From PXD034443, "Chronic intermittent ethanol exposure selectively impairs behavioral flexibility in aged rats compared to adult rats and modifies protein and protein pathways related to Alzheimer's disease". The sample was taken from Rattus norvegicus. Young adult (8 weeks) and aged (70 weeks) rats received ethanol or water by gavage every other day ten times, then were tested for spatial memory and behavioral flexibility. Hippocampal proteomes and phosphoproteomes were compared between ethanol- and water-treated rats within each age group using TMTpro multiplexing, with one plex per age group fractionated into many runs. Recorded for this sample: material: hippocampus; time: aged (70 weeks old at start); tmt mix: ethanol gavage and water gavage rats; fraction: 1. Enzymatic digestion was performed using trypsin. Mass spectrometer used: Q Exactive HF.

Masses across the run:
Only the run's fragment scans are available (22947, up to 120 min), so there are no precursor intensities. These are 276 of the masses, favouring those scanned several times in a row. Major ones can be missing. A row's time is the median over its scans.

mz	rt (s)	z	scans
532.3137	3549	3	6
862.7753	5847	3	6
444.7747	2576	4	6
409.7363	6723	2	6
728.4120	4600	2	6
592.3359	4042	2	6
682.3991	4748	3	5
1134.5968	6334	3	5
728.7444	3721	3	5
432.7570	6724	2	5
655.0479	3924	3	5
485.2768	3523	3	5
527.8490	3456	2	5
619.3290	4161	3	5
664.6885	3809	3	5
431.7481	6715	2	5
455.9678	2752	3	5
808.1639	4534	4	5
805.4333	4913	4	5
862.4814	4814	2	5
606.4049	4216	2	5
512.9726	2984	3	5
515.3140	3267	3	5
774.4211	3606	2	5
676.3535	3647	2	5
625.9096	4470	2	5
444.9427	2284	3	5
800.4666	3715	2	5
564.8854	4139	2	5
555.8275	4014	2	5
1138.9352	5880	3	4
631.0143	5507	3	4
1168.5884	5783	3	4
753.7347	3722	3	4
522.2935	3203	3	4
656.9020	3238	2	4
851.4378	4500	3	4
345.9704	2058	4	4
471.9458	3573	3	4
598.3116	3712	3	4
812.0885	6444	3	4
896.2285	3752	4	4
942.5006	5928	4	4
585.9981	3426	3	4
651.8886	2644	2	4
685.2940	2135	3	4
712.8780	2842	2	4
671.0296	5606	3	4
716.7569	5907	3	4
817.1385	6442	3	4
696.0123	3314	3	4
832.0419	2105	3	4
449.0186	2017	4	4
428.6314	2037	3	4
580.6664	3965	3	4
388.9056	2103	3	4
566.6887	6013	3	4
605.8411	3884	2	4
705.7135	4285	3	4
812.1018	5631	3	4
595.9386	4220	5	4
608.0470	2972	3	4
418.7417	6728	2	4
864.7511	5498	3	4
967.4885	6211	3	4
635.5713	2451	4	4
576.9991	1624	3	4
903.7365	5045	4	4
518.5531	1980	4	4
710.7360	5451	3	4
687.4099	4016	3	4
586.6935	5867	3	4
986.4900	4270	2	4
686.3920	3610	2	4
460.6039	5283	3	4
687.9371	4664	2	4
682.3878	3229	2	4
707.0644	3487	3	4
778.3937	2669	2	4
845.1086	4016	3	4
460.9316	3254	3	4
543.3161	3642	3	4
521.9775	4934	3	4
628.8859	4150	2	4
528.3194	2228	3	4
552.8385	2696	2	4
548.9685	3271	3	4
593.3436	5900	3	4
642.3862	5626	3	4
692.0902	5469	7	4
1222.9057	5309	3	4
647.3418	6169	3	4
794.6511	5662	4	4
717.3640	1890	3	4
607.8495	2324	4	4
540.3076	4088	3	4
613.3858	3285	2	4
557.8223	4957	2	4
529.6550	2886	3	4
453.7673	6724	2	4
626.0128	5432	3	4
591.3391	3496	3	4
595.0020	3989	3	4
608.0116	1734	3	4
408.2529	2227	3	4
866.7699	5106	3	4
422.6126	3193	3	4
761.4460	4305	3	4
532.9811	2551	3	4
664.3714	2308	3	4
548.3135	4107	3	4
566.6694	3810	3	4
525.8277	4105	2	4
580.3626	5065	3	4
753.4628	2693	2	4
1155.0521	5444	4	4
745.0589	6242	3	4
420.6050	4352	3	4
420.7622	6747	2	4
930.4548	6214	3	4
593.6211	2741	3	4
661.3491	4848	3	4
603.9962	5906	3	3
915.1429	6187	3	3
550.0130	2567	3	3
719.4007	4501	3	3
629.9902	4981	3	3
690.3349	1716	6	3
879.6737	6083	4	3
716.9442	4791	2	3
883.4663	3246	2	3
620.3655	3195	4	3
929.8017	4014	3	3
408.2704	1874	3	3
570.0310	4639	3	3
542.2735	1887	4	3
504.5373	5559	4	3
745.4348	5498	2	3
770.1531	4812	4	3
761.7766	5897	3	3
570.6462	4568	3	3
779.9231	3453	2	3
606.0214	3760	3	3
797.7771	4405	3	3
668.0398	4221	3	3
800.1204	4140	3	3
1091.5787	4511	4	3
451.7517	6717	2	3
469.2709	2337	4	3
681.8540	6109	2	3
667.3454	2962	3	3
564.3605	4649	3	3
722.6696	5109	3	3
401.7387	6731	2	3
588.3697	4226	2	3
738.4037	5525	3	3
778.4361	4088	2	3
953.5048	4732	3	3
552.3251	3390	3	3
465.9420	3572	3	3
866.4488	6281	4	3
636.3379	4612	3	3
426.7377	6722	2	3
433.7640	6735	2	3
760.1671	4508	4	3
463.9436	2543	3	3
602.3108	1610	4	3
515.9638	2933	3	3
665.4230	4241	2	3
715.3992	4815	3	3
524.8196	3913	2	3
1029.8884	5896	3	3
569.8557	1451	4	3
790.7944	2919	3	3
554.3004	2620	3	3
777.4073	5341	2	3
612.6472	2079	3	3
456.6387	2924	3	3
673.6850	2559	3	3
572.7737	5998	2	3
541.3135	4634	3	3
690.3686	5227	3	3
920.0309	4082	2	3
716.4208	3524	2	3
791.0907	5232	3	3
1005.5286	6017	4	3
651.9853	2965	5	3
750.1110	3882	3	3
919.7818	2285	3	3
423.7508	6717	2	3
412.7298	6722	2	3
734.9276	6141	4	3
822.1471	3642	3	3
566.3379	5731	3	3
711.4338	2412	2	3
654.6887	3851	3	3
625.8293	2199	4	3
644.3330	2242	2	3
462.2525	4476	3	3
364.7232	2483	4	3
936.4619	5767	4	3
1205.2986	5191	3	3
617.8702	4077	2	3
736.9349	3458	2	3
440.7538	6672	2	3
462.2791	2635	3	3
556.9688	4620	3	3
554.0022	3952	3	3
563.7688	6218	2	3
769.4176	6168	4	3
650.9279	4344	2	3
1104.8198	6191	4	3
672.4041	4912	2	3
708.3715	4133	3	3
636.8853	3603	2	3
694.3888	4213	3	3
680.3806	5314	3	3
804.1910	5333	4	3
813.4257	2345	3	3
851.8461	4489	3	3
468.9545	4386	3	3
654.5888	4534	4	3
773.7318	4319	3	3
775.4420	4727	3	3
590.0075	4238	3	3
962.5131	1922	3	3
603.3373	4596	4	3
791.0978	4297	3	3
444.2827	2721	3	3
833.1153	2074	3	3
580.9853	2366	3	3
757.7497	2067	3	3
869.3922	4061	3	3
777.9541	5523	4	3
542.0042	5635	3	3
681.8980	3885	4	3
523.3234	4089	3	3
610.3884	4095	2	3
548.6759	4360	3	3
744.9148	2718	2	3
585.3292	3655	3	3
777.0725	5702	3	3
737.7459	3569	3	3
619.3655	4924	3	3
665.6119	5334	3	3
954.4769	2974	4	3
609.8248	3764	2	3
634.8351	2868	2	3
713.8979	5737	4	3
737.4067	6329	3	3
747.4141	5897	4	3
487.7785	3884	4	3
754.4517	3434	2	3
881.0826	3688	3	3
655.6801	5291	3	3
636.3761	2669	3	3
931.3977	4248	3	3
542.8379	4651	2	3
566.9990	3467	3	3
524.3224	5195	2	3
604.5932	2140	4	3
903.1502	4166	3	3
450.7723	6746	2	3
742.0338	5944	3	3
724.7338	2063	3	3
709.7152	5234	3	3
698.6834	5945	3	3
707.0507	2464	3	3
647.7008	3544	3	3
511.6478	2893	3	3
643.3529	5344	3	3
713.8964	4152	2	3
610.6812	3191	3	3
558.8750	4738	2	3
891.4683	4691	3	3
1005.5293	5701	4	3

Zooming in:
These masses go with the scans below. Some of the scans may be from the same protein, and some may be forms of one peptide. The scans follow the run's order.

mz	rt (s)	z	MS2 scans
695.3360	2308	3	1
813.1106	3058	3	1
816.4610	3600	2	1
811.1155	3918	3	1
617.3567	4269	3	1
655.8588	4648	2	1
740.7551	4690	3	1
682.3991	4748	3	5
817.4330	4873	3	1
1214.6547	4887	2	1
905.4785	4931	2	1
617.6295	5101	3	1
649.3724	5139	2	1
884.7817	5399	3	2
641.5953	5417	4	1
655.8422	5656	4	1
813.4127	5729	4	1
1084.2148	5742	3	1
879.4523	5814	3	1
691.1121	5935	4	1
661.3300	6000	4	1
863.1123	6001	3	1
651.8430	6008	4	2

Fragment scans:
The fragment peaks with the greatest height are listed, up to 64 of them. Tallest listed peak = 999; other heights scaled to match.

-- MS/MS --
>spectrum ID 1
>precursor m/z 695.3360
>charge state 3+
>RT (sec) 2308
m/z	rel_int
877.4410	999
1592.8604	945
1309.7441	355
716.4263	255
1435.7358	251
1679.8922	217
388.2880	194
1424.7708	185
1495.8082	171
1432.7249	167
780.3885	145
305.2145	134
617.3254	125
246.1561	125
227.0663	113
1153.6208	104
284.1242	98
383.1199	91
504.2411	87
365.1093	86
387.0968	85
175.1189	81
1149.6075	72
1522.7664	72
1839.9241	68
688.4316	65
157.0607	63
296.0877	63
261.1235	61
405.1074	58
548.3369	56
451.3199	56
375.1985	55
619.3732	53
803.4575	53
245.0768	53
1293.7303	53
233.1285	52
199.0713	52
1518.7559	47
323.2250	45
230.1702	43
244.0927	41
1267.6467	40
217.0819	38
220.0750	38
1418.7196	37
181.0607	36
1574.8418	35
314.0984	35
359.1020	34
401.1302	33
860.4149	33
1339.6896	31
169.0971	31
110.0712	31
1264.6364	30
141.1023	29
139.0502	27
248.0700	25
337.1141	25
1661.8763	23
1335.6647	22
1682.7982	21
Best match: EDC(cam)SPADK(tmtpro)PYIEEAR (confidence 0.99)
Source protein: Carboxymethylenebutenolidase homolog (Cmbl, Q7TP52)
Marked peaks: 141.1023 PA-CO internal; 169.0971 PA internal; 175.1189 y1; 217.0819 a2; 220.0750 C(cam)S-CO internal; 227.0663 b2-H2O; 233.1285 PY-CO internal; 245.0768 b2; 246.1561 y2; 248.0700 C(cam)S internal; 261.1235 PY internal; 284.1242 PAD internal; 305.2145 tag ion; 375.1985 y3; 387.0968 b3-H2O; 405.1074 b3; 504.2411 y4; 548.3369 DK(tmtpro) internal; 617.3254 y5; 619.3732 ADK(tmtpro) internal; 716.4263 PADK(tmtpro) internal; 780.3885 y6; 860.4149 y7-NH3; 877.4410 y7; 1309.7441 y8; 1424.7708 y9; 1495.8082 y10; 1574.8418 y11-H2O; 1592.8604 y11; 1661.8763 y12-H2O; 1679.8922 y12; 1839.9241 y13

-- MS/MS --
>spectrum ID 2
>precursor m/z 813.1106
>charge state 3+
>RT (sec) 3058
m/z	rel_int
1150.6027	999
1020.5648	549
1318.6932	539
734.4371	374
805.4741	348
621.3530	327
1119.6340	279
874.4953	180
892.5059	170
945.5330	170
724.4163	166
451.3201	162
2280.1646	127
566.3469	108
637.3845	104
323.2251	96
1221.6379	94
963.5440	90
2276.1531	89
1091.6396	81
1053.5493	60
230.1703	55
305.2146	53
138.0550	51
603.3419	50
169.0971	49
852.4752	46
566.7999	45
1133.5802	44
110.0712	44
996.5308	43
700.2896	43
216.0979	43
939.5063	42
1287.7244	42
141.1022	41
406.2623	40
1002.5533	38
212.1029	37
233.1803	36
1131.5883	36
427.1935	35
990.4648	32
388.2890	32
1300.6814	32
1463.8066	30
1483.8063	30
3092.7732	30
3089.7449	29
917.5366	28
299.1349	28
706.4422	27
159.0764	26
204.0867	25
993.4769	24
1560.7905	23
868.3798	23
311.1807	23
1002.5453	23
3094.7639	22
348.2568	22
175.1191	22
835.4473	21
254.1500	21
Best match: (tmtpro)-TSQIASAGVPAPGGSQSADK(tmtpro) (confidence 0.99)
Source protein: RCG54369 (Tmem145, A6J953)
Marked peaks: 141.1022 PA-CO internal; 159.0764 AS internal; 169.0971 PA internal; 212.1029 PGG internal; 216.0979 SQ internal; 254.1500 GVP internal; 299.1349 PGGS internal; 305.2146 tag ion; 406.2623 b1; 427.1935 PGGSQ internal; 451.3201 y1; 566.3469 y2; 566.7999 y9-H2O 2+; 603.3419 b3-H2O; 621.3530 b3; 637.3845 y3; 706.4422 a4; 724.4163 y4; 734.4371 b4; 805.4741 b5; 835.4473 y5-NH3; 852.4752 y5; 874.4953 b6-H2O; 892.5059 b6; 939.5063 y6; 945.5330 b7-H2O; 963.5440 b7; 996.5308 y7; 1002.5533 b8-H2O; 1020.5648 b8; 1053.5493 y8; 1091.6396 a9; 1119.6340 b9; 1133.5802 y9-NH3; 1150.6027 y9; 1221.6379 y10; 1287.7244 b11; 1300.6814 y11-H2O; 1318.6932 y11

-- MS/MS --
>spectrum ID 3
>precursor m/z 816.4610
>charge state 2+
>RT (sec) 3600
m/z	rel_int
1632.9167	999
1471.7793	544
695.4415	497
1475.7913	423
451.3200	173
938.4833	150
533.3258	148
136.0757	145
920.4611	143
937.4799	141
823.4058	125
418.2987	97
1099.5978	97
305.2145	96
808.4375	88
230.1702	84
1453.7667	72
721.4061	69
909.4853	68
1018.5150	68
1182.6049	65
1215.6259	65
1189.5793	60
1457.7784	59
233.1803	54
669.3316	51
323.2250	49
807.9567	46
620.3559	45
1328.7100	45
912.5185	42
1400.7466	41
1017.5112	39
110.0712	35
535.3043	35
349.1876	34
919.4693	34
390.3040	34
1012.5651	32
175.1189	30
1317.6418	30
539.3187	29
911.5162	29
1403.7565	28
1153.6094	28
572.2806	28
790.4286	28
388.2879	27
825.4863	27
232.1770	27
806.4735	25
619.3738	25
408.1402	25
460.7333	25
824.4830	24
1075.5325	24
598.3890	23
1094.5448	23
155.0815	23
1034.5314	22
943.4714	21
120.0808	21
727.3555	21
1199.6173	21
Best match: (tmtpro)-LDSTSEPFK(tmtpro) (confidence 0.99)
Source protein: TSC22 domain family protein 1 (Tsc22d1, P62501)
Marked peaks: 120.0808 imm F; 305.2145 tag ion; 390.3040 a1; 418.2987 b1; 451.3200 y1; 533.3258 b2; 598.3890 y2; 620.3559 b3; 695.4415 y3; 721.4061 b4; 790.4286 b5-H2O; 806.4735 y4-H2O; 808.4375 b5; 824.4830 y4; 909.4853 a6; 911.5162 y5; 919.4693 b6-H2O; 937.4799 b6; 938.4833 b6 iso1; 1012.5651 y6; 1034.5314 b7; 1099.5978 y7

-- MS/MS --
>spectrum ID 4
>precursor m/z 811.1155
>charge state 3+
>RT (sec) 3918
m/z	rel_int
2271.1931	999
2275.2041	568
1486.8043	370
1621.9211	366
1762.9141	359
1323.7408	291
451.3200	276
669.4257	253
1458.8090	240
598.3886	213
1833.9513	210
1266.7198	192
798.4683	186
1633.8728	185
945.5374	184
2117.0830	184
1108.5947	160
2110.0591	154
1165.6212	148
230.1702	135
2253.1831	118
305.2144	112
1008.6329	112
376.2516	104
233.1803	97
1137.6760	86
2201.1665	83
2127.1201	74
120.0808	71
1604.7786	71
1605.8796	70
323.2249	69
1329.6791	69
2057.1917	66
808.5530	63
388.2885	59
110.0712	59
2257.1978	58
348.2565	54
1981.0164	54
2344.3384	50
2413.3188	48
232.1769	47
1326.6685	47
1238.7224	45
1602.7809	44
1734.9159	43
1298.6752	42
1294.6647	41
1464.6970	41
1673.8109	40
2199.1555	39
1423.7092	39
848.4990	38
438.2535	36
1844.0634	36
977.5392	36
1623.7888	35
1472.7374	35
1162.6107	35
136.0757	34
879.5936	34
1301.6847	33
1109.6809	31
Best match: (tmtpro)-AK(tmtpro)AEEEGYFEAFK(tmtpro) (confidence 0.99)
Source protein: Hsp90 co-chaperone Cdc37-like 1 (Cdc37l1, Q5XIC3)
Marked peaks: 120.0808 imm F; 136.0757 imm Y; 305.2144 tag ion; 348.2565 a1; 376.2516 b1; 451.3200 y1; 598.3886 y2; 669.4257 y3; 798.4683 y4; 808.5530 b2; 879.5936 b3; 945.5374 y5; 1008.6329 b4; 1108.5947 y6; 1109.6809 a5; 1137.6760 b5; 1165.6212 y7; 1238.7224 a6; 1266.7198 b6; 1294.6647 y8; 1323.7408 b7; 1423.7092 y9; 1458.8090 a8; 1486.8043 b8; 1605.8796 a9; 1623.7888 y11; 1633.8728 b9; 1734.9159 a10; 1762.9141 b10; 1833.9513 b11; 1981.0164 b12

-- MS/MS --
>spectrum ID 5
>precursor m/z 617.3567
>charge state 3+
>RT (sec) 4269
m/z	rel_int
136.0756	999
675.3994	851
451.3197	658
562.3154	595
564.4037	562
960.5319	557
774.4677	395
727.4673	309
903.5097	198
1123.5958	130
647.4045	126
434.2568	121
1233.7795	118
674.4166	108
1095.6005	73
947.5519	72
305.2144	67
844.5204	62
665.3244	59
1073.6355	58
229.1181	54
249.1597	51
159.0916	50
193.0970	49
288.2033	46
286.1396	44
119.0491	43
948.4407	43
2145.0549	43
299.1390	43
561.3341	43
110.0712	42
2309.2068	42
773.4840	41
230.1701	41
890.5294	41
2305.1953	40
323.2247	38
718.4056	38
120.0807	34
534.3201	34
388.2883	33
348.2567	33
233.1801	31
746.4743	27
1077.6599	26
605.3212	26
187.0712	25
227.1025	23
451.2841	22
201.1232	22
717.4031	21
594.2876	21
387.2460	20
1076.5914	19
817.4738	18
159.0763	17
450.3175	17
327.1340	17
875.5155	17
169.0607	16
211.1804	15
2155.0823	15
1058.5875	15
Best match: (tmtpro)-EQIVEGYYLK(tmtpro) (confidence 0.99)
Source protein: Ras GTPase-activating protein 1 (Rasa1, P50904)
Marked peaks: 136.0756 imm Y; 159.0763 EG-CO internal; 169.0607 EG-H2O internal; 187.0712 EG internal; 201.1232 VE-CO internal; 229.1181 VE internal; 286.1396 VEG internal; 299.1390 YY-CO internal; 305.2144 tag ion; 327.1340 YY internal; 434.2568 b1; 451.3197 y1; 534.3201 a2; 562.3154 b2; 564.4037 y2; 647.4045 a3; 675.3994 b3; 727.4673 y3; 746.4743 a4; 774.4677 b4; 875.5155 a5; 890.5294 y4; 903.5097 b5; 947.5519 y5; 960.5319 b6; 1058.5875 y6-H2O; 1076.5914 y6; 1095.6005 a7; 1123.5958 b7

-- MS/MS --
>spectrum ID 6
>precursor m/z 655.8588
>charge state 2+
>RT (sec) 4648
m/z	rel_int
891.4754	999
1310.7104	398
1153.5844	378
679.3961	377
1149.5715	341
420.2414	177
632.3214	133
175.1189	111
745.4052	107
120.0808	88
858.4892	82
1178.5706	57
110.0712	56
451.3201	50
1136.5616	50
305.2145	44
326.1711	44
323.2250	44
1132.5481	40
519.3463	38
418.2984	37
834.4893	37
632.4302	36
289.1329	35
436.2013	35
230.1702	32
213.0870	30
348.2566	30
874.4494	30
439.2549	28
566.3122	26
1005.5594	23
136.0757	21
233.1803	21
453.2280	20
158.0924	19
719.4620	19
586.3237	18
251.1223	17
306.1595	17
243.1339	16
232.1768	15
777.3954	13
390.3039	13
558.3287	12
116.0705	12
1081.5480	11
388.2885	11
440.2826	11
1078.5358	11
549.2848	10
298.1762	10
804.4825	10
Best match: (tmtpro)-DPDILFMR (confidence 0.99)
Source protein: Ras GTPase-activating protein 1 (Rasa1, P50904)
Marked peaks: 120.0808 imm F; 158.0924 y1-NH3; 175.1189 y1; 213.0870 PD internal; 289.1329 y2-NH3; 305.2145 tag ion; 306.1595 y2; 326.1711 PDI internal; 420.2414 b1; 436.2013 y3-NH3; 439.2549 PDIL internal; 453.2280 y3; 549.2848 y4-NH3; 566.3122 y4; 586.3237 PDILF internal; 632.3214 b3; 679.3961 y5; 745.4052 b4; 777.3954 y6-NH3; 858.4892 b5; 874.4494 y7-NH3; 891.4754 y7; 1005.5594 b6; 1310.7104 precursor

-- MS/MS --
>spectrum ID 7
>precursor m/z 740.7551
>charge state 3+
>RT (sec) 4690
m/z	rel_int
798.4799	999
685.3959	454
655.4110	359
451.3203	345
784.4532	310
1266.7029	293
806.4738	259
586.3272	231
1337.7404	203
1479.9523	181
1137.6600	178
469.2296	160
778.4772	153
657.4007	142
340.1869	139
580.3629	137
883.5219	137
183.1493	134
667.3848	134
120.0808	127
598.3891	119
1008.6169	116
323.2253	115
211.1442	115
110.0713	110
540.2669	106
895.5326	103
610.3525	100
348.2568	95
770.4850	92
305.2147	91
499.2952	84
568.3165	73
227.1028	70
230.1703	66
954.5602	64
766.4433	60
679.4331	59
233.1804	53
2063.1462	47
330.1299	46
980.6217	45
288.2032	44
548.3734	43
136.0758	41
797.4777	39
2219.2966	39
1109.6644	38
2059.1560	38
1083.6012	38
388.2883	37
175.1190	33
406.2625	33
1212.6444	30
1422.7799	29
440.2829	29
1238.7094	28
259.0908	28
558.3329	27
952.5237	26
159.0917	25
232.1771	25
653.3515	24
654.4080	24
Best match: (tmtpro)-GHSVLPLEEAVEGFK(tmtpro) (confidence 0.99)
Source protein: RING-type E3 ubiquitin transferase (Trim27, A0A0G2K8V4)
Marked peaks: 110.0713 imm H; 120.0808 imm F; 183.1493 LP-CO internal; 211.1442 LP internal; 259.0908 EE internal; 305.2147 tag ion; 330.1299 EEA internal; 340.1869 PLE internal; 451.3203 y1; 469.2296 PLEE internal; 499.2952 b2; 540.2669 PLEEA internal; 558.3329 a3; 568.3165 b3-H2O; 586.3272 b3; 598.3891 y2; 655.4110 y3; 657.4007 a4; 667.3848 b4-H2O; 685.3959 b4; 766.4433 y4-H2O; 770.4850 a5; 784.4532 y4; 798.4799 b5; 883.5219 y5; 895.5326 b6; 954.5602 y6; 980.6217 a7; 1008.6169 b7; 1083.6012 y7; 1109.6644 a8; 1137.6600 b8; 1212.6444 y8; 1238.7094 a9; 1266.7029 b9; 1337.7404 b10; 1422.7799 y10
Probably mixed in: (tmtpro)-TFGPVPEFSGDTVEK(tmtpro) (3+, m/z 740.07): 580.3629 y2; 610.3525 b3; 679.4331 y3; 806.4738 b5; 952.5237 y6

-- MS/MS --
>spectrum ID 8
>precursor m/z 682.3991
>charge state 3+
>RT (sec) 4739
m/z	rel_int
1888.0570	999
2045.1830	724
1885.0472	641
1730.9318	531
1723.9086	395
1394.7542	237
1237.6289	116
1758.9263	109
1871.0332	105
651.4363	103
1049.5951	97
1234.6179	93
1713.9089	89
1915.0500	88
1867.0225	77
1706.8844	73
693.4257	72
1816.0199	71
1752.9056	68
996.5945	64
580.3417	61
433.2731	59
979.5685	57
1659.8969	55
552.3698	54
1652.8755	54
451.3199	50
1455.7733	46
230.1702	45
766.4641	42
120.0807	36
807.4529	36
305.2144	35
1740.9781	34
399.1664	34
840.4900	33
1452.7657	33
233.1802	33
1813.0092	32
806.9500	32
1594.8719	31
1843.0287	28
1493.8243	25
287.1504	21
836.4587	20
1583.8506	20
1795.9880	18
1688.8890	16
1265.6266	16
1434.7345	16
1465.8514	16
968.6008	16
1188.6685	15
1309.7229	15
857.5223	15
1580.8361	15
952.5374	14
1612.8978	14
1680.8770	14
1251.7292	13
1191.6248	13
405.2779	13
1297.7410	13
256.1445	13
Best match: (tmtpro)-QFLFRPWDVTK(tmtpro) (confidence 0.99)
Source protein: Ubiquitin-like modifier-activating enzyme 1 (Uba1, Q5U300)
Marked peaks: 120.0807 imm F; 305.2144 tag ion; 405.2779 a1; 433.2731 b1; 451.3199 y1; 552.3698 y2; 580.3417 b2; 651.4363 y3; 693.4257 b3; 766.4641 y4; 840.4900 b4; 952.5374 y5; 968.6008 a5; 979.5685 b5-NH3; 996.5945 b5; 1049.5951 y6; 1188.6685 y7-NH3; 1394.7542 b8; 1465.8514 y9; 1493.8243 b9; 1594.8719 b10; 2045.1830 precursor

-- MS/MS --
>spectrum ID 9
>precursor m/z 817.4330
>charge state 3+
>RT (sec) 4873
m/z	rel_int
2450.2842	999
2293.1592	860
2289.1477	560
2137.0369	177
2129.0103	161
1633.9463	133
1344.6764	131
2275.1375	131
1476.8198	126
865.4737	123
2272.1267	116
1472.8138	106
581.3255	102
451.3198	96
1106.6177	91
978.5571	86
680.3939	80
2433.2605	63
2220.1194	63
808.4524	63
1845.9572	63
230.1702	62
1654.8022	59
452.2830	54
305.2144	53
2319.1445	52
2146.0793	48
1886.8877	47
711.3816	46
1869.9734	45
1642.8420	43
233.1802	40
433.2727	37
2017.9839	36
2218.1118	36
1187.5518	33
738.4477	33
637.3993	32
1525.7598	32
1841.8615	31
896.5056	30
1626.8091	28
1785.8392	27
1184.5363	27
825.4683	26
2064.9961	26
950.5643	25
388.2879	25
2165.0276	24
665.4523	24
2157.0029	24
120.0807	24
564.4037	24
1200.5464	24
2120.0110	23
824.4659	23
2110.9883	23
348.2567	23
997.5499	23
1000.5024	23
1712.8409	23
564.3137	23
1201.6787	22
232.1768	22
Best match: (tmtpro)-FEVQGLQPNGEEMTLK(tmtpro) + a sodium ion in place of a proton (+21.982 Da) (site open) (confidence 0.90)
Source protein: Ubiquitin-like modifier-activating enzyme 1 (Uba1, Q5U300)
Marked peaks: 120.0807 imm F; 305.2144 tag ion; 451.3198 y1; 452.2830 b1; 564.4037 y2; 581.3255 b2; 665.4523 y3; 680.3939 b3; 808.4524 b4; 865.4737 b5; 950.5643 a6; 978.5571 b6; 1106.6177 b7; 1344.6764 y9; 1525.7598 b11; 1626.8091 a12; 1642.8420 y12; 1654.8022 b12; 1785.8392 b13; 1869.9734 y14; 1886.8877 b14; 2450.2842 precursor

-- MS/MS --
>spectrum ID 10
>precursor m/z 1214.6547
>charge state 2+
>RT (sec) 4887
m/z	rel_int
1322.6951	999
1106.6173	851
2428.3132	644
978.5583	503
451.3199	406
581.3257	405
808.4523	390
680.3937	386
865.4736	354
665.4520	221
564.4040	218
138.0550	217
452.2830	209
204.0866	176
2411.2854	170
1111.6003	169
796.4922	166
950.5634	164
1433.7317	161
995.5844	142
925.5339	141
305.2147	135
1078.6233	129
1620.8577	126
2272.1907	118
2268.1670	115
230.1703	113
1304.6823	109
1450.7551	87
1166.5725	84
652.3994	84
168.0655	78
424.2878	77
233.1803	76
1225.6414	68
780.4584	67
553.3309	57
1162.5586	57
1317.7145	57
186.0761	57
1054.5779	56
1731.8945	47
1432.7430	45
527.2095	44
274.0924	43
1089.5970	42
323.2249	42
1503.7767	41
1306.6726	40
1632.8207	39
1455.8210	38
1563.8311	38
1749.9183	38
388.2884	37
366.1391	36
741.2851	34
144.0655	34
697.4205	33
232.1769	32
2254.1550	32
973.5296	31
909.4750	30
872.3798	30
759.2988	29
Against scan 9, this peptide measures about 21.98 Da lighter. Shared peaks include that scan's b3, b4, b5, b6, b7, y1, y2 and y3. Moved by the same mass: scan 9's b11 to 1503.7767, b12 to 1632.8207, y9 to 1322.6951, y12 to 1620.8577.
Best match: (tmtpro)-FEVQGLQPNGEEMTLK(tmtpro) (confidence 0.99)
Source protein: Ubiquitin-like modifier-activating enzyme 1 (Uba1, Q5U300)
Marked peaks: 305.2147 tag ion; 424.2878 a1; 451.3199 y1; 452.2830 b1; 527.2095 PNGEE internal; 553.3309 a2; 564.4040 y2; 581.3257 b2; 652.3994 a3; 665.4520 y3; 680.3937 b3; 780.4584 a4; 796.4922 y4; 808.4523 b4; 865.4736 b5; 925.5339 y5; 950.5634 a6; 978.5583 b6; 1054.5779 y6; 1078.6233 a7; 1089.5970 b7-NH3; 1106.6173 b7; 1111.6003 y7; 1225.6414 y8; 1304.6823 y9-H2O; 1317.7145 b9; 1322.6951 y9; 1432.7430 y10-H2O; 1433.7317 y10-NH3; 1450.7551 y10; 1503.7767 b11; 1563.8311 y11; 1620.8577 y12; 1632.8207 b12; 1731.8945 y13-NH3; 2428.3132 precursor

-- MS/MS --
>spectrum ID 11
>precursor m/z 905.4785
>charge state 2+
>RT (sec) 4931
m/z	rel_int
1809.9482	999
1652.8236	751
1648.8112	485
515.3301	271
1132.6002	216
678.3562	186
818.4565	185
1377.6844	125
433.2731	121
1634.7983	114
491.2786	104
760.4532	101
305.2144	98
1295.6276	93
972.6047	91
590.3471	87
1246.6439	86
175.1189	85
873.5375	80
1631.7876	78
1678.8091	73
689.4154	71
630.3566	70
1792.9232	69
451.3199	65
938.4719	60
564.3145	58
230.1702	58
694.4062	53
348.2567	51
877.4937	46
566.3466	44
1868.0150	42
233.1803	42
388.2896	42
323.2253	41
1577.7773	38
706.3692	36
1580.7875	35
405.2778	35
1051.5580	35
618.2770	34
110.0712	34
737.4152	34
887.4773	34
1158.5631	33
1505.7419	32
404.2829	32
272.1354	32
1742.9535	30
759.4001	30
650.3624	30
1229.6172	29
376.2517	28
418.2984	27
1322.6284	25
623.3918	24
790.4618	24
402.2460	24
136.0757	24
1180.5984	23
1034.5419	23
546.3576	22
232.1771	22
Best match: (tmtpro)-QMNPYIEDILNR (confidence 0.99)
Source protein: Exportin-T (Xpot, A0A8I5ZT11)
Marked peaks: 136.0757 imm Y; 175.1189 y1; 272.1354 y2-NH3; 305.2144 tag ion; 402.2460 y3; 405.2778 a1; 433.2731 b1; 515.3301 y4; 564.3145 b2; 618.2770 PYIED internal; 630.3566 y5; 650.3624 a3; 678.3562 b3; 759.4001 y6; 938.4719 b5; 1051.5580 b6; 1132.6002 y9; 1180.5984 b7; 1229.6172 y10-NH3; 1246.6439 y10; 1295.6276 b8; 1377.6844 y11; 1809.9482 precursor

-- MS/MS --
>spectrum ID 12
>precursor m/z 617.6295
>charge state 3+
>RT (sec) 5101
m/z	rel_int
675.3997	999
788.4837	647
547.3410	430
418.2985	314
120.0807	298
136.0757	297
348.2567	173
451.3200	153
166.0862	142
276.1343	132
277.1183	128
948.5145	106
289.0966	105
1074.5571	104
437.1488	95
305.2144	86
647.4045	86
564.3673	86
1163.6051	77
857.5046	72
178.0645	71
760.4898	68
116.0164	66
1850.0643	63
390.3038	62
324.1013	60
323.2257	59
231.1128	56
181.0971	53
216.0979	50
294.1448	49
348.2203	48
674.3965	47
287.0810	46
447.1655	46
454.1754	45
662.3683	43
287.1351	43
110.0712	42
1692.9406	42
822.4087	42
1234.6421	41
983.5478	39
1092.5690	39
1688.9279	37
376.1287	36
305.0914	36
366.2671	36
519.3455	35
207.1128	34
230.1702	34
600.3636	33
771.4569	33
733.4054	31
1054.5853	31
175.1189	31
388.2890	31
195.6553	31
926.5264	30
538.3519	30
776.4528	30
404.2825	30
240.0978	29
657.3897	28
Best match: (tmtpro)-IEQLC(cam)SGAAYC(cam)QF (confidence 0.99)
Source protein: Microtubule-associated protein RP/EB family member 3 (Mapre3, Q5XIT1) (or a close relative)
Marked peaks: 120.0807 imm F; 136.0757 imm Y; 166.0862 y1; 216.0979 SGA internal; 276.1343 y2-H2O; 277.1183 y2-NH3; 287.0810 C(cam)SG-H2O internal; 287.1351 SGAA internal; 289.0966 C(cam)Q internal; 294.1448 y2; 305.0914 C(cam)SG internal; 305.2144 tag ion; 324.1013 YC(cam) internal; 376.1287 C(cam)SGA internal; 390.3038 a1; 418.2985 b1; 437.1488 y3-NH3; 454.1754 y3; 519.3455 a2; 547.3410 b2; 647.4045 a3; 657.3897 b3-H2O; 675.3997 b3; 760.4898 a4; 771.4569 b4-NH3; 788.4837 b4; 948.5145 b5; 1074.5571 b7-H2O; 1092.5690 b7; 1163.6051 b8; 1234.6421 b9

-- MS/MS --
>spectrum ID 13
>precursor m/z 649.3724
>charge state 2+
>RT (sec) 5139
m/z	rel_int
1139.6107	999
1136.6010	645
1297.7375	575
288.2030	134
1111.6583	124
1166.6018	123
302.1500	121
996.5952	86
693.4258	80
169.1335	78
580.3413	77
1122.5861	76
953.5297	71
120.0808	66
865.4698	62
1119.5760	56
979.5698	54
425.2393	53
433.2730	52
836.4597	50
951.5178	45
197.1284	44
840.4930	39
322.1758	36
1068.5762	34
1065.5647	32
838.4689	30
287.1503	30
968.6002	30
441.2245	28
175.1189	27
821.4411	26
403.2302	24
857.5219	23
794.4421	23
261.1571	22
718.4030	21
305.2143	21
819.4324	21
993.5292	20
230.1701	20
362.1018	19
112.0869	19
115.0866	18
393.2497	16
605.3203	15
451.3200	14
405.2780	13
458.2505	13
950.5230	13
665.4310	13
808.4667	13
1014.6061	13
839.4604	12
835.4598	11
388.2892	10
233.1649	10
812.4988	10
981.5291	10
Against scan 8, this peptide measures about 747.45 Da lighter. The peaks in common include scan 8's b1, b2, b3, b4 and b5. Shifted by that mass: scan 8's y6 to 302.1500 (y2 here), y9 to 718.4030 (y5 here).
Best match: (tmtpro)-QFLFRPW (confidence 0.98)
Source protein: Ubiquitin-like modifier-activating enzyme 1 (Uba1, Q5U300)
Marked peaks: 112.0869 imm R-NH3; 120.0808 imm F; 302.1500 y2; 305.2143 tag ion; 405.2780 a1; 433.2730 b1; 441.2245 y3-NH3; 458.2505 y3; 580.3413 b2; 605.3203 y4; 665.4310 a3; 693.4258 b3; 718.4030 y5; 812.4988 a4; 840.4930 b4; 865.4698 y6; 968.6002 a5; 979.5698 b5-NH3; 996.5952 b5; 1297.7375 precursor

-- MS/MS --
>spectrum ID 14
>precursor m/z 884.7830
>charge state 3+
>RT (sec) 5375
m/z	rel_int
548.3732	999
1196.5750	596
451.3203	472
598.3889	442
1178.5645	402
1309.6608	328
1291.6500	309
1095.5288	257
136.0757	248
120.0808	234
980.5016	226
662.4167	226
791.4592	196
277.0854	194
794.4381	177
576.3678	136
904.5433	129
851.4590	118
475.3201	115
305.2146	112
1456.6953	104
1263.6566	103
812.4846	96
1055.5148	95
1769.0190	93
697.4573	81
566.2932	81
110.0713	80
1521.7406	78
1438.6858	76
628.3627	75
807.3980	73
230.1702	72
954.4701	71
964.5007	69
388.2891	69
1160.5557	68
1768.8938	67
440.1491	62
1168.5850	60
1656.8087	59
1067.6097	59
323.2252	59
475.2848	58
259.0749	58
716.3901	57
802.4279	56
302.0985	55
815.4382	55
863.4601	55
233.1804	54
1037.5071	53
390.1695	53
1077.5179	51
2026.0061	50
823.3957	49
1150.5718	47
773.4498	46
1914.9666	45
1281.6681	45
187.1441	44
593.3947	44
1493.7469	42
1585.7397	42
Best match: (tmtpro)-GITW(diox)GEDTLM(ox)EYLENPK(tmtpro) (confidence 0.90)
Source protein: Cytochrome c, somatic (Cycs, P62898)
Marked peaks: 136.0757 imm Y; 259.0749 M(ox)E-H2O internal; 277.0854 M(ox)E internal; 302.0985 GED internal; 305.2146 tag ion; 390.1695 LM(ox)E internal; 440.1491 M(ox)EY internal; 451.3203 y1; 475.3201 b2; 548.3732 y2; 576.3678 b3; 662.4167 y3; 773.4498 y4-H2O; 791.4592 y4; 794.4381 b4; 851.4590 b5; 904.5433 y5; 980.5016 b6; 1067.6097 y6; 1077.5179 b7-H2O; 1095.5288 b7; 1168.5850 a8; 1178.5645 b8-H2O; 1196.5750 b8; 1281.6681 a9; 1291.6500 b9-H2O; 1309.6608 b9; 1438.6858 b10-H2O; 1456.6953 b10; 1521.7406 b11-CH4SO; 1585.7397 b11

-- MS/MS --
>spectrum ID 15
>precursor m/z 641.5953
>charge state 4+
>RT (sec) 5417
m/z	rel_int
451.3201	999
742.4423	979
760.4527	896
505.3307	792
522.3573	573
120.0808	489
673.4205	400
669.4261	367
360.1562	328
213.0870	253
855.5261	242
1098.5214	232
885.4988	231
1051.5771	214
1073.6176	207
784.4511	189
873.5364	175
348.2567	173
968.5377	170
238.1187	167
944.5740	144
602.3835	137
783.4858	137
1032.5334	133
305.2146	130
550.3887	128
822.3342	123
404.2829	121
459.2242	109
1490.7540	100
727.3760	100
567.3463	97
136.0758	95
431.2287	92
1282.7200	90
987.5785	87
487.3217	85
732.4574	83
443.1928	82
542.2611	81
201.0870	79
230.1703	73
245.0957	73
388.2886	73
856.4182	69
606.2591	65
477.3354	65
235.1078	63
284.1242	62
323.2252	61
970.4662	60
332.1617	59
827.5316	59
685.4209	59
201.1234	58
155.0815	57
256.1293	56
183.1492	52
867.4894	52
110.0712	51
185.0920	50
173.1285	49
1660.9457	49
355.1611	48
Best match: (tmtpro)-SLPASLAEPDFVM(ox)TDFAK(tmtpro) (confidence 0.99)
Source protein: Ubiquitin-like modifier-activating enzyme 1 (Uba1, Q5U300)
Marked peaks: 120.0808 imm F; 173.1285 SL-CO internal; 185.0920 PD-CO internal; 201.0870 AE internal; 201.1234 SL internal; 213.0870 PD internal; 238.1187 PAS-H2O internal; 256.1293 PAS internal; 305.2146 tag ion; 360.1562 PDF internal; 451.3201 y1; 459.2242 PDFV internal; 477.3354 a2; 487.3217 b2-H2O; 505.3307 b2; 522.3573 y2; 602.3835 b3; 606.2591 PDFVM(ox) internal; 669.4261 y3; 673.4205 b4; 732.4574 a5; 742.4423 b5-H2O; 760.4527 b5; 784.4511 y4; 855.5261 b6-H2O; 867.4894 y5-H2O; 873.5364 b6; 885.4988 y5; 944.5740 b7; 968.5377 y6-CH4SO; 1032.5334 y6; 1073.6176 b8; 1490.7540 y10

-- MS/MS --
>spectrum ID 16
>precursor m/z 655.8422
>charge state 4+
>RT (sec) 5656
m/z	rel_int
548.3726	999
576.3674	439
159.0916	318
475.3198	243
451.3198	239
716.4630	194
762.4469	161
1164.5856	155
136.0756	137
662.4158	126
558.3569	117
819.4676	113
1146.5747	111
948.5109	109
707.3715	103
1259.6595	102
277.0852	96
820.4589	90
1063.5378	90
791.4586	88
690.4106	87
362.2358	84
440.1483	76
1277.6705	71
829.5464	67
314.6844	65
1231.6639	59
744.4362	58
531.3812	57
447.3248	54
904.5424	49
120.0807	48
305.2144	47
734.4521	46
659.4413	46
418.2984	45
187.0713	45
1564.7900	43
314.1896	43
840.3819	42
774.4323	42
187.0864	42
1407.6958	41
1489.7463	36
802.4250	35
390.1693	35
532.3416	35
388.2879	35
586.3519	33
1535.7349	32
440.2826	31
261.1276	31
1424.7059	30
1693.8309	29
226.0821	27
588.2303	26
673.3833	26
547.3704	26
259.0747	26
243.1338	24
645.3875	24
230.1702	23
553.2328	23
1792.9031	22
Against scan 14, this peptide measures about 31.99 Da lighter. Recurring here: that scan's b2, b3, y1, y2, y3, y4 and y5. Moved by the same mass: scan 14's b4 to 762.4469, b5 to 819.4676, b6 to 948.5109, b7 to 1063.5378, b8 to 1164.5856.
Best match: (tmtpro)-GITWGEDTLM(ox)EYLENPK(tmtpro) (confidence 0.99)
Source protein: Cytochrome c, somatic (Cycs, P62898)
Marked peaks: 136.0756 imm Y; 159.0916 imm W; 187.0713 GE internal; 243.1338 LE internal; 259.0747 M(ox)E-H2O internal; 261.1276 LM(ox) internal; 277.0852 M(ox)E internal; 305.2144 tag ion; 362.2358 b1; 390.1693 LM(ox)E internal; 440.1483 M(ox)EY internal; 447.3248 a2; 451.3198 y1; 475.3198 b2; 548.3726 y2; 553.2328 LM(ox)EY internal; 558.3569 b3-H2O; 576.3674 b3; 645.3875 y3-NH3; 662.4158 y3; 734.4521 a4; 744.4362 b4-H2O; 762.4469 b4; 774.4323 y4-NH3; 791.4586 y4; 819.4676 b5; 904.5424 y5; 948.5109 b6; 1063.5378 b7; 1146.5747 b8-H2O; 1164.5856 b8; 1259.6595 b9-H2O; 1277.6705 b9; 1424.7059 b10; 1489.7463 b11-CH4SO; 1535.7349 b11-H2O

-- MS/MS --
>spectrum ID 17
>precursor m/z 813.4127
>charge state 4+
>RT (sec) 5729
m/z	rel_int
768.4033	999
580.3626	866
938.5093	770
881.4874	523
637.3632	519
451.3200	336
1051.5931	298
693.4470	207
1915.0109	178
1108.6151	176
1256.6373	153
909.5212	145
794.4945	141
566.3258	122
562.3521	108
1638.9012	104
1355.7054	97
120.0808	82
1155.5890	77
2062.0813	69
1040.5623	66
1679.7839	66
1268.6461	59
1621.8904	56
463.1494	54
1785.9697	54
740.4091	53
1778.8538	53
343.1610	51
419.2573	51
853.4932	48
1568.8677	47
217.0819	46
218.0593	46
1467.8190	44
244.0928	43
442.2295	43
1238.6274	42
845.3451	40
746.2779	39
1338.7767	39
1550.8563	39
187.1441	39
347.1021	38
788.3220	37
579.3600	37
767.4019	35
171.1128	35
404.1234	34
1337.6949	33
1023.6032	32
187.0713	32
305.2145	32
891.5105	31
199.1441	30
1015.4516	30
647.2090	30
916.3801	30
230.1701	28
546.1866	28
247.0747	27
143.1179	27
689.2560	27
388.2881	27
Best match: (tmtpro)-NFAMIGLGC(cam)GEGGEVVVTDMDTIEK(tmtpro) (confidence 0.99)
Source protein: Ubiquitin-like modifier-activating enzyme 1 (Uba1, Q5U300)
Marked peaks: 120.0808 imm F; 143.1179 IG-CO internal; 171.1128 IG internal; 187.0713 GE internal; 199.1441 VV internal; 217.0819 TD internal; 218.0593 GC(cam) internal; 244.0928 GEG internal; 247.0747 DM internal; 305.2145 tag ion; 343.1610 GGEV internal; 347.1021 C(cam)GE internal; 404.1234 GC(cam)GE internal; 419.2573 b1; 451.3200 y1; 463.1494 TDMD internal; 562.3521 y2-H2O; 566.3258 b2; 580.3626 y2; 637.3632 b3; 693.4470 y3; 740.4091 a4; 768.4033 b4; 794.4945 y4; 853.4932 a5; 881.4874 b5; 891.5105 y5-H2O; 909.5212 y5; 938.5093 b6; 1023.6032 a7; 1040.5623 y6; 1051.5931 b7; 1108.6151 b8; 1155.5890 y7; 1238.6274 y8-H2O; 1256.6373 y8; 1268.6461 b9; 1337.6949 y9-H2O; 1355.7054 y9; 1679.7839 b14-H2O; 1778.8538 b15-H2O

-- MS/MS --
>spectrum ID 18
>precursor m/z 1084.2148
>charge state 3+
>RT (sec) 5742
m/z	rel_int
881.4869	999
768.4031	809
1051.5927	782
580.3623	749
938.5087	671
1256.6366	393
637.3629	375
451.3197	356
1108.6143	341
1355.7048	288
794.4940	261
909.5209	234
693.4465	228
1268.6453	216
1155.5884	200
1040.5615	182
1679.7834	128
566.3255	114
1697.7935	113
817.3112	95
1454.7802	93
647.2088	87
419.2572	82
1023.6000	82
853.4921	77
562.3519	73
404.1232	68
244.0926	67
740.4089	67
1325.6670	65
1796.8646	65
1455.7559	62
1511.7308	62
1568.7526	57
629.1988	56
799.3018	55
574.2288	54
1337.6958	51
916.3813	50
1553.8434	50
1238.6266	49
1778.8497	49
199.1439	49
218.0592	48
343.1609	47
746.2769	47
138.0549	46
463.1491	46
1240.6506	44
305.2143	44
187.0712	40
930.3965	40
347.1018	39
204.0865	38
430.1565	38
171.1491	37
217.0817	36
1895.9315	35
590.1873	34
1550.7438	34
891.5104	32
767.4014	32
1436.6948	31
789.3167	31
Same neutral mass as scan 17, in a different charge state and at about the same time. Recurring here: that scan's y2, y3, y4, y5, y6, y7, y8 and y9.
Best match: (tmtpro)-NFAMIGLGC(cam)GEGGEVVVTDMDTIEK(tmtpro) (confidence 0.99)
Source protein: Ubiquitin-like modifier-activating enzyme 1 (Uba1, Q5U300)
Marked peaks: 171.1491 VV-CO internal; 187.0712 GE internal; 199.1439 VV internal; 217.0817 TD internal; 218.0592 GC(cam) internal; 244.0926 GEG internal; 305.2143 tag ion; 343.1609 GGEV internal; 347.1018 C(cam)GE internal; 404.1232 GC(cam)GE internal; 419.2572 b1; 451.3197 y1; 463.1491 TDMD internal; 562.3519 y2-H2O; 566.3255 b2; 580.3623 y2; 637.3629 b3; 693.4465 y3; 740.4089 a4; 768.4031 b4; 794.4940 y4; 853.4921 a5; 881.4869 b5; 891.5104 y5-H2O; 909.5209 y5; 938.5087 b6; 1023.6000 a7; 1040.5615 y6; 1051.5927 b7; 1108.6143 b8; 1155.5884 y7; 1238.6266 y8-H2O; 1240.6506 a9; 1256.6366 y8; 1268.6453 b9; 1325.6670 b10; 1337.6958 y9-H2O; 1355.7048 y9; 1436.6948 b11-H2O; 1454.7802 y10; 1511.7308 b12; 1550.7438 b13-H2O; 1553.8434 y11; 1568.7526 b13; 1679.7834 b14-H2O; 1697.7935 b14; 1778.8497 b15-H2O; 1796.8646 b15; 1895.9315 b16

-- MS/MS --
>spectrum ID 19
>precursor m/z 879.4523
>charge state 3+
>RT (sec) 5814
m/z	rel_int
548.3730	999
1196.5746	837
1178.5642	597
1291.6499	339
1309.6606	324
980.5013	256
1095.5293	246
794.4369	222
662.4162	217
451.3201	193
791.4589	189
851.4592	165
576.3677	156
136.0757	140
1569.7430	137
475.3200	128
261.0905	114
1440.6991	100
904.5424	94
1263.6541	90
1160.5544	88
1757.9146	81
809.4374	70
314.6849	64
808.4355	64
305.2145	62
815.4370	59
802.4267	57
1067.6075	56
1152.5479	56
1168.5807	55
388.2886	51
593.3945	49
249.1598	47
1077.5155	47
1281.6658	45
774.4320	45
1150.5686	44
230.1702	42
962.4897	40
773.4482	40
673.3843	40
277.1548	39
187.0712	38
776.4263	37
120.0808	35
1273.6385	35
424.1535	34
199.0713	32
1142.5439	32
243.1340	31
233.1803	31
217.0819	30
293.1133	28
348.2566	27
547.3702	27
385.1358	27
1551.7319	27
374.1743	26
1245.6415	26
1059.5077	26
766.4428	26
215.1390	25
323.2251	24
Against scan 14, the neutral mass is about 15.99 Da lighter. Recurring here: that scan's b8, b9, y1, y2, y3, y4, y5 and y6. Moved by the same mass: scan 14's b10 to 1440.6991, b11 to 1569.7430.
Best match: (tmtpro)-GITW(diox)GEDTLMEYLENPK(tmtpro) (confidence 0.90)
Source protein: Cytochrome c, somatic (Cycs, P62898)
Marked peaks: 136.0757 imm Y; 187.0712 GE internal; 199.0713 DT-H2O internal; 215.1390 IT internal; 217.0819 DT internal; 243.1340 LE internal; 249.1598 YL-CO internal; 261.0905 ME internal; 277.1548 YL internal; 293.1133 EY internal; 305.2145 tag ion; 374.1743 LME internal; 424.1535 MEY internal; 451.3201 y1; 475.3200 b2; 548.3730 y2; 576.3677 b3; 662.4162 y3; 766.4428 a4; 773.4482 y4-H2O; 774.4320 y4-NH3; 776.4263 b4-H2O; 791.4589 y4; 794.4369 b4; 851.4592 b5; 904.5424 y5; 962.4897 b6-H2O; 980.5013 b6; 1067.6075 y6; 1077.5155 b7-H2O; 1095.5293 b7; 1168.5807 a8; 1178.5642 b8-H2O; 1196.5746 b8; 1281.6658 a9; 1291.6499 b9-H2O; 1309.6606 b9; 1440.6991 b10; 1551.7319 b11-H2O; 1569.7430 b11

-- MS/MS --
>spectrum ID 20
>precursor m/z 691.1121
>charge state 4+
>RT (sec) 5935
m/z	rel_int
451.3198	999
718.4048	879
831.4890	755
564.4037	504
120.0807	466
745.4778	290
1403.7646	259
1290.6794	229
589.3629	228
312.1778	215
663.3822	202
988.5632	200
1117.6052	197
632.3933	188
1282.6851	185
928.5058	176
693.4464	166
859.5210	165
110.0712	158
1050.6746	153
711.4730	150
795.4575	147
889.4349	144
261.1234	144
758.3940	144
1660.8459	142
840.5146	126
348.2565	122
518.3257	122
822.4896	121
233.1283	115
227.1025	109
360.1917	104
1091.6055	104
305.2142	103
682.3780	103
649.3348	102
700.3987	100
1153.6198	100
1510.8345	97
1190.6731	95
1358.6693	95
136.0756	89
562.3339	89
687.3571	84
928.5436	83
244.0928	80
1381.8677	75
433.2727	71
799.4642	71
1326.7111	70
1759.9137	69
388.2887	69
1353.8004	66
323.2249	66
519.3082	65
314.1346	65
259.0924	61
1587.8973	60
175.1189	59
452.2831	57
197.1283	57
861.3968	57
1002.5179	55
Best match: (tmtpro)-FFTVEPQHIPC(cam)VLMAFLDHR (confidence 0.99)
Source protein: Exportin-T (Xpot, A0A8I5ZT11)
Marked peaks: 110.0712 imm H; 120.0807 imm F; 175.1189 y1; 305.2142 tag ion; 312.1778 y2; 452.2831 b1; 687.3571 y5; 700.3987 b3; 758.3940 y6; 799.4642 b4; 889.4349 y7; 928.5058 b5; 1002.5179 y8; 1153.6198 b7; 1290.6794 b8; 1358.6693 y11; 1403.7646 b9; 1660.8459 b11; 1759.9137 b12

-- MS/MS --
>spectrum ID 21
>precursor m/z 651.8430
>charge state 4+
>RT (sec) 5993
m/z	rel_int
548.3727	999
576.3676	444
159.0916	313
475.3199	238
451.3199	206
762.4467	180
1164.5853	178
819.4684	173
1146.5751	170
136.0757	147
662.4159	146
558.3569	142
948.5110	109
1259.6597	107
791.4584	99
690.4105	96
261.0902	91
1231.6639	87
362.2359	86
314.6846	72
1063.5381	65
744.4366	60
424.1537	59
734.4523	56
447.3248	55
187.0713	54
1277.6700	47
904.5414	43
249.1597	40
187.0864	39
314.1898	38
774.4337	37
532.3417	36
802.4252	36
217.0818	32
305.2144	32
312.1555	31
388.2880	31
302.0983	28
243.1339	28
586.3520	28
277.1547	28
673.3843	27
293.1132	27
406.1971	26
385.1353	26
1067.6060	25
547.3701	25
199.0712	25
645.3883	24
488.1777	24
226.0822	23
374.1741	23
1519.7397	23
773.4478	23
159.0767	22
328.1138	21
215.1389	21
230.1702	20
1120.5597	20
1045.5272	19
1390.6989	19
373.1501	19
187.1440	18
Against scan 16, the neutral mass is about 16.00 Da lighter. Recurring here: scan 16's b7, b8, b9, y1, y2, y3, y4 and y5.
Best match: (tmtpro)-GITWGEDTLMEYLENPK(tmtpro) (confidence 0.99)
Source protein: Cytochrome c, somatic (Cycs, P62898)
Marked peaks: 136.0757 imm Y; 159.0767 GE-CO internal; 159.0916 imm W; 187.0713 GE internal; 187.1440 IT-CO internal; 199.0712 DT-H2O internal; 215.1389 IT internal; 217.0818 DT internal; 243.1339 LE internal; 249.1597 YL-CO internal; 261.0902 ME internal; 277.1547 YL internal; 293.1132 EY internal; 302.0983 GED internal; 305.2144 tag ion; 362.2359 b1; 373.1501 WGE internal; 374.1741 LME internal; 406.1971 EYL internal; 424.1537 MEY internal; 447.3248 a2; 451.3199 y1; 475.3199 b2; 488.1777 WGED internal; 548.3727 y2; 558.3569 b3-H2O; 576.3676 b3; 645.3883 y3-NH3; 662.4159 y3; 734.4523 a4; 744.4366 b4-H2O; 762.4467 b4; 773.4478 y4-H2O; 774.4337 y4-NH3; 791.4584 y4; 819.4684 b5; 904.5414 y5; 948.5110 b6; 1045.5272 b7-H2O; 1063.5381 b7; 1067.6060 y6; 1146.5751 b8-H2O; 1164.5853 b8; 1259.6597 b9-H2O; 1277.6700 b9; 1390.6989 b10-H2O; 1519.7397 b11-H2O

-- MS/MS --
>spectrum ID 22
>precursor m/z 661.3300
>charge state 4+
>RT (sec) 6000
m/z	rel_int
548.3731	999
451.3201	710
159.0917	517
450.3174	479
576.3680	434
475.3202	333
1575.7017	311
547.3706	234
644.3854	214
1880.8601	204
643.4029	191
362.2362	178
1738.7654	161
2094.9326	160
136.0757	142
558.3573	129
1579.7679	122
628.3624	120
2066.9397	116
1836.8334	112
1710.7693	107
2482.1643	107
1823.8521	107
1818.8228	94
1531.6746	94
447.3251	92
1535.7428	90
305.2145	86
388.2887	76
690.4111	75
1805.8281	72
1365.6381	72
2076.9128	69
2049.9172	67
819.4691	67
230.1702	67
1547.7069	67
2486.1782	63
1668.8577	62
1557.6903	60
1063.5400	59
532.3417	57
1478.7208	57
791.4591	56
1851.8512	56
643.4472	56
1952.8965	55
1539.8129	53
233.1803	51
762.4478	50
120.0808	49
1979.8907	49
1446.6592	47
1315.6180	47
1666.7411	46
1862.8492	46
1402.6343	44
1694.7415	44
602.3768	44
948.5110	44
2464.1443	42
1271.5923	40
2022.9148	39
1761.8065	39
Against scan 21, the neutral mass is about 37.95 Da heavier. Shared peaks include that scan's b3, b4, b5, b6, b7, y1, y2 and y4.
Best match: (tmtpro)-GITWGEDTLMEYLENPK(tmtpro), carrying a calcium ion in place of two protons (+37.947 Da) at an undetermined site (confidence 0.90)
Source protein: Cytochrome c, somatic (Cycs, P62898)
Marked peaks: 136.0757 imm Y; 159.0917 imm W; 305.2145 tag ion; 362.2362 b1; 447.3251 a2; 451.3201 y1; 475.3202 b2; 548.3731 y2; 558.3573 b3-H2O; 576.3680 b3; 762.4478 b4; 791.4591 y4; 819.4691 b5; 948.5110 b6; 1063.5400 b7; 1365.6381 y8; 1478.7208 y9; 1547.7069 a11; 1557.6903 b11-H2O; 1575.7017 b11; 1579.7679 y10; 1710.7693 a12; 1738.7654 b12; 1805.8281 y12-H2O; 1823.8521 y12; 1851.8512 b13; 1862.8492 y13-H2O; 1880.8601 y13; 2049.9172 y14-NH3; 2066.9397 y14; 2076.9128 b15-H2O; 2094.9326 b15

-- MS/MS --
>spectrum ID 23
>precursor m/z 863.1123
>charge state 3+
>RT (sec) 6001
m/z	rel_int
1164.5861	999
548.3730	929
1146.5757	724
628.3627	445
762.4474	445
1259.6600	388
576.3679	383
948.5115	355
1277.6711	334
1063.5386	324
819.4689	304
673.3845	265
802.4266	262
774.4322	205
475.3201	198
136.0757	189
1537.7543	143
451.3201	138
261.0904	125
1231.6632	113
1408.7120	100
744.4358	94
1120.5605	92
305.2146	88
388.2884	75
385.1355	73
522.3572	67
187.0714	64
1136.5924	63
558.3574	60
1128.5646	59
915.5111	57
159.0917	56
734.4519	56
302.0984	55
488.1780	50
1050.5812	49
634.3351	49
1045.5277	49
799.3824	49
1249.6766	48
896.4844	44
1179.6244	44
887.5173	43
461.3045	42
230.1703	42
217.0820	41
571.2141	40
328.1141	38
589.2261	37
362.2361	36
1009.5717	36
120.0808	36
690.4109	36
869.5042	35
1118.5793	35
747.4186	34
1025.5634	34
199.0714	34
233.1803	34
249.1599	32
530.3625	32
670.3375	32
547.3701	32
Compared with scan 21, this peptide measures about 17.03 Da lighter. Shared peaks include that scan's b4, b5, b6, b7, b8, b9, y1 and y2. Shifted by that mass: scan 21's y4 to 774.4322, y5 to 887.5173, y6 to 1050.5812.
Best match: (tmtpro)-GITWGEDTLMEYLEN(-nh3)PK(tmtpro) (confidence 0.75)
Source protein: Cytochrome c, somatic (Cycs, P62898), if the peptide is right
Marked peaks: 136.0757 imm Y; 159.0917 imm W; 187.0714 GE internal; 199.0714 DT-H2O internal; 217.0820 DT internal; 261.0904 ME internal; 302.0984 GED internal; 305.2146 tag ion; 362.2361 b1; 451.3201 y1; 475.3201 b2; 488.1780 WGED internal; 530.3625 y2-H2O; 548.3730 y2; 558.3574 b3-H2O; 576.3679 b3; 628.3627 y3-NH3; 734.4519 a4; 744.4358 b4-H2O; 762.4474 b4; 774.4322 y4; 819.4689 b5; 869.5042 y5-H2O; 887.5173 y5; 948.5115 b6; 1045.5277 b7-H2O; 1050.5812 y6; 1063.5386 b7; 1136.5924 a8; 1146.5757 b8-H2O; 1164.5861 b8; 1179.6244 y7; 1249.6766 a9; 1259.6600 b9-H2O; 1277.6711 b9; 1408.7120 b10; 1537.7543 b11

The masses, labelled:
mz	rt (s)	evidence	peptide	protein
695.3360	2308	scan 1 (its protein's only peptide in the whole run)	EDC(cam)SPADK(tmtpro)PYIEEAR	Cmbl (rests on one peptide)
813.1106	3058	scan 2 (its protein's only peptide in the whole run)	(tmtpro)-TSQIASAGVPAPGGSQSADK(tmtpro)	Tmem145 (rests on one peptide)
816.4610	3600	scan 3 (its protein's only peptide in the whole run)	(tmtpro)-LDSTSEPFK(tmtpro)	Tsc22d1 (rests on one peptide)
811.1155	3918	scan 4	(tmtpro)-AK(tmtpro)AEEEGYFEAFK(tmtpro)	Cdc37l1
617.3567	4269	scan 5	(tmtpro)-EQIVEGYYLK(tmtpro)	Rasa1
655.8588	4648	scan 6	(tmtpro)-DPDILFMR	Rasa1
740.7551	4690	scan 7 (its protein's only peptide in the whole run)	(tmtpro)-GHSVLPLEEAVEGFK(tmtpro)	Trim27 (rests on one peptide)
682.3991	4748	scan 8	(tmtpro)-QFLFRPWDVTK(tmtpro)	Uba1
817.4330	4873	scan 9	(tmtpro)-FEVQGLQPNGEEMTLK(tmtpro), carrying a sodium ion in place of a proton (+21.982 Da) at an undetermined site	Uba1
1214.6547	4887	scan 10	(tmtpro)-FEVQGLQPNGEEMTLK(tmtpro)	Uba1
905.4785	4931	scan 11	(tmtpro)-QMNPYIEDILNR	Xpot
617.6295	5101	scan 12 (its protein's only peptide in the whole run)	(tmtpro)-IEQLC(cam)SGAAYC(cam)QF	Mapre3 (or a close relative) (rests on one peptide)
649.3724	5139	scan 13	(tmtpro)-QFLFRPW	Uba1
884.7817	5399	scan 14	(tmtpro)-GITW(diox)GEDTLM(ox)EYLENPK(tmtpro)	Cycs
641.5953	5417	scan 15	(tmtpro)-SLPASLAEPDFVM(ox)TDFAK(tmtpro)	Uba1
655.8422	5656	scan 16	(tmtpro)-GITWGEDTLM(ox)EYLENPK(tmtpro)	Cycs
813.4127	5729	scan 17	(tmtpro)-NFAMIGLGC(cam)GEGGEVVVTDMDTIEK(tmtpro)	Uba1
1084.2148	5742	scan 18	(tmtpro)-NFAMIGLGC(cam)GEGGEVVVTDMDTIEK(tmtpro)	Uba1
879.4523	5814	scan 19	(tmtpro)-GITW(diox)GEDTLMEYLENPK(tmtpro)	Cycs
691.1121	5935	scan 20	(tmtpro)-FFTVEPQHIPC(cam)VLMAFLDHR	Xpot
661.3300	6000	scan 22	(tmtpro)-GITWGEDTLMEYLENPK(tmtpro) and a calcium ion in place of two protons (+37.947 Da), position not fixed by the fragments	Cycs
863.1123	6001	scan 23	(tmtpro)-GITWGEDTLMEYLEN(-nh3)PK(tmtpro) (uncertain)	Cycs, if the peptide is right
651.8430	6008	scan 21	(tmtpro)-GITWGEDTLMEYLENPK(tmtpro)	Cycs

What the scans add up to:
- Scans 5 and 6: 2 peptides of Ras GTPase-activating protein 1 (Rasa1, P50904). These scans cover residues 420-429 and 658-665 of its 1038 residues.
- Scans 8, 9, 10, 13, 15, 17 and 18: 5 peptides of Ubiquitin-like modifier-activating enzyme 1 (Uba1, Q5U300). These scans cover residues 305-322, 486-510, 516-526 and 958-973 of its 1058 residues.
- Scans 11 and 20: 2 peptides of Exportin-T (Xpot, A0A8I5ZT11). These scans cover residues 512-531 and 558-569 of its 962 residues.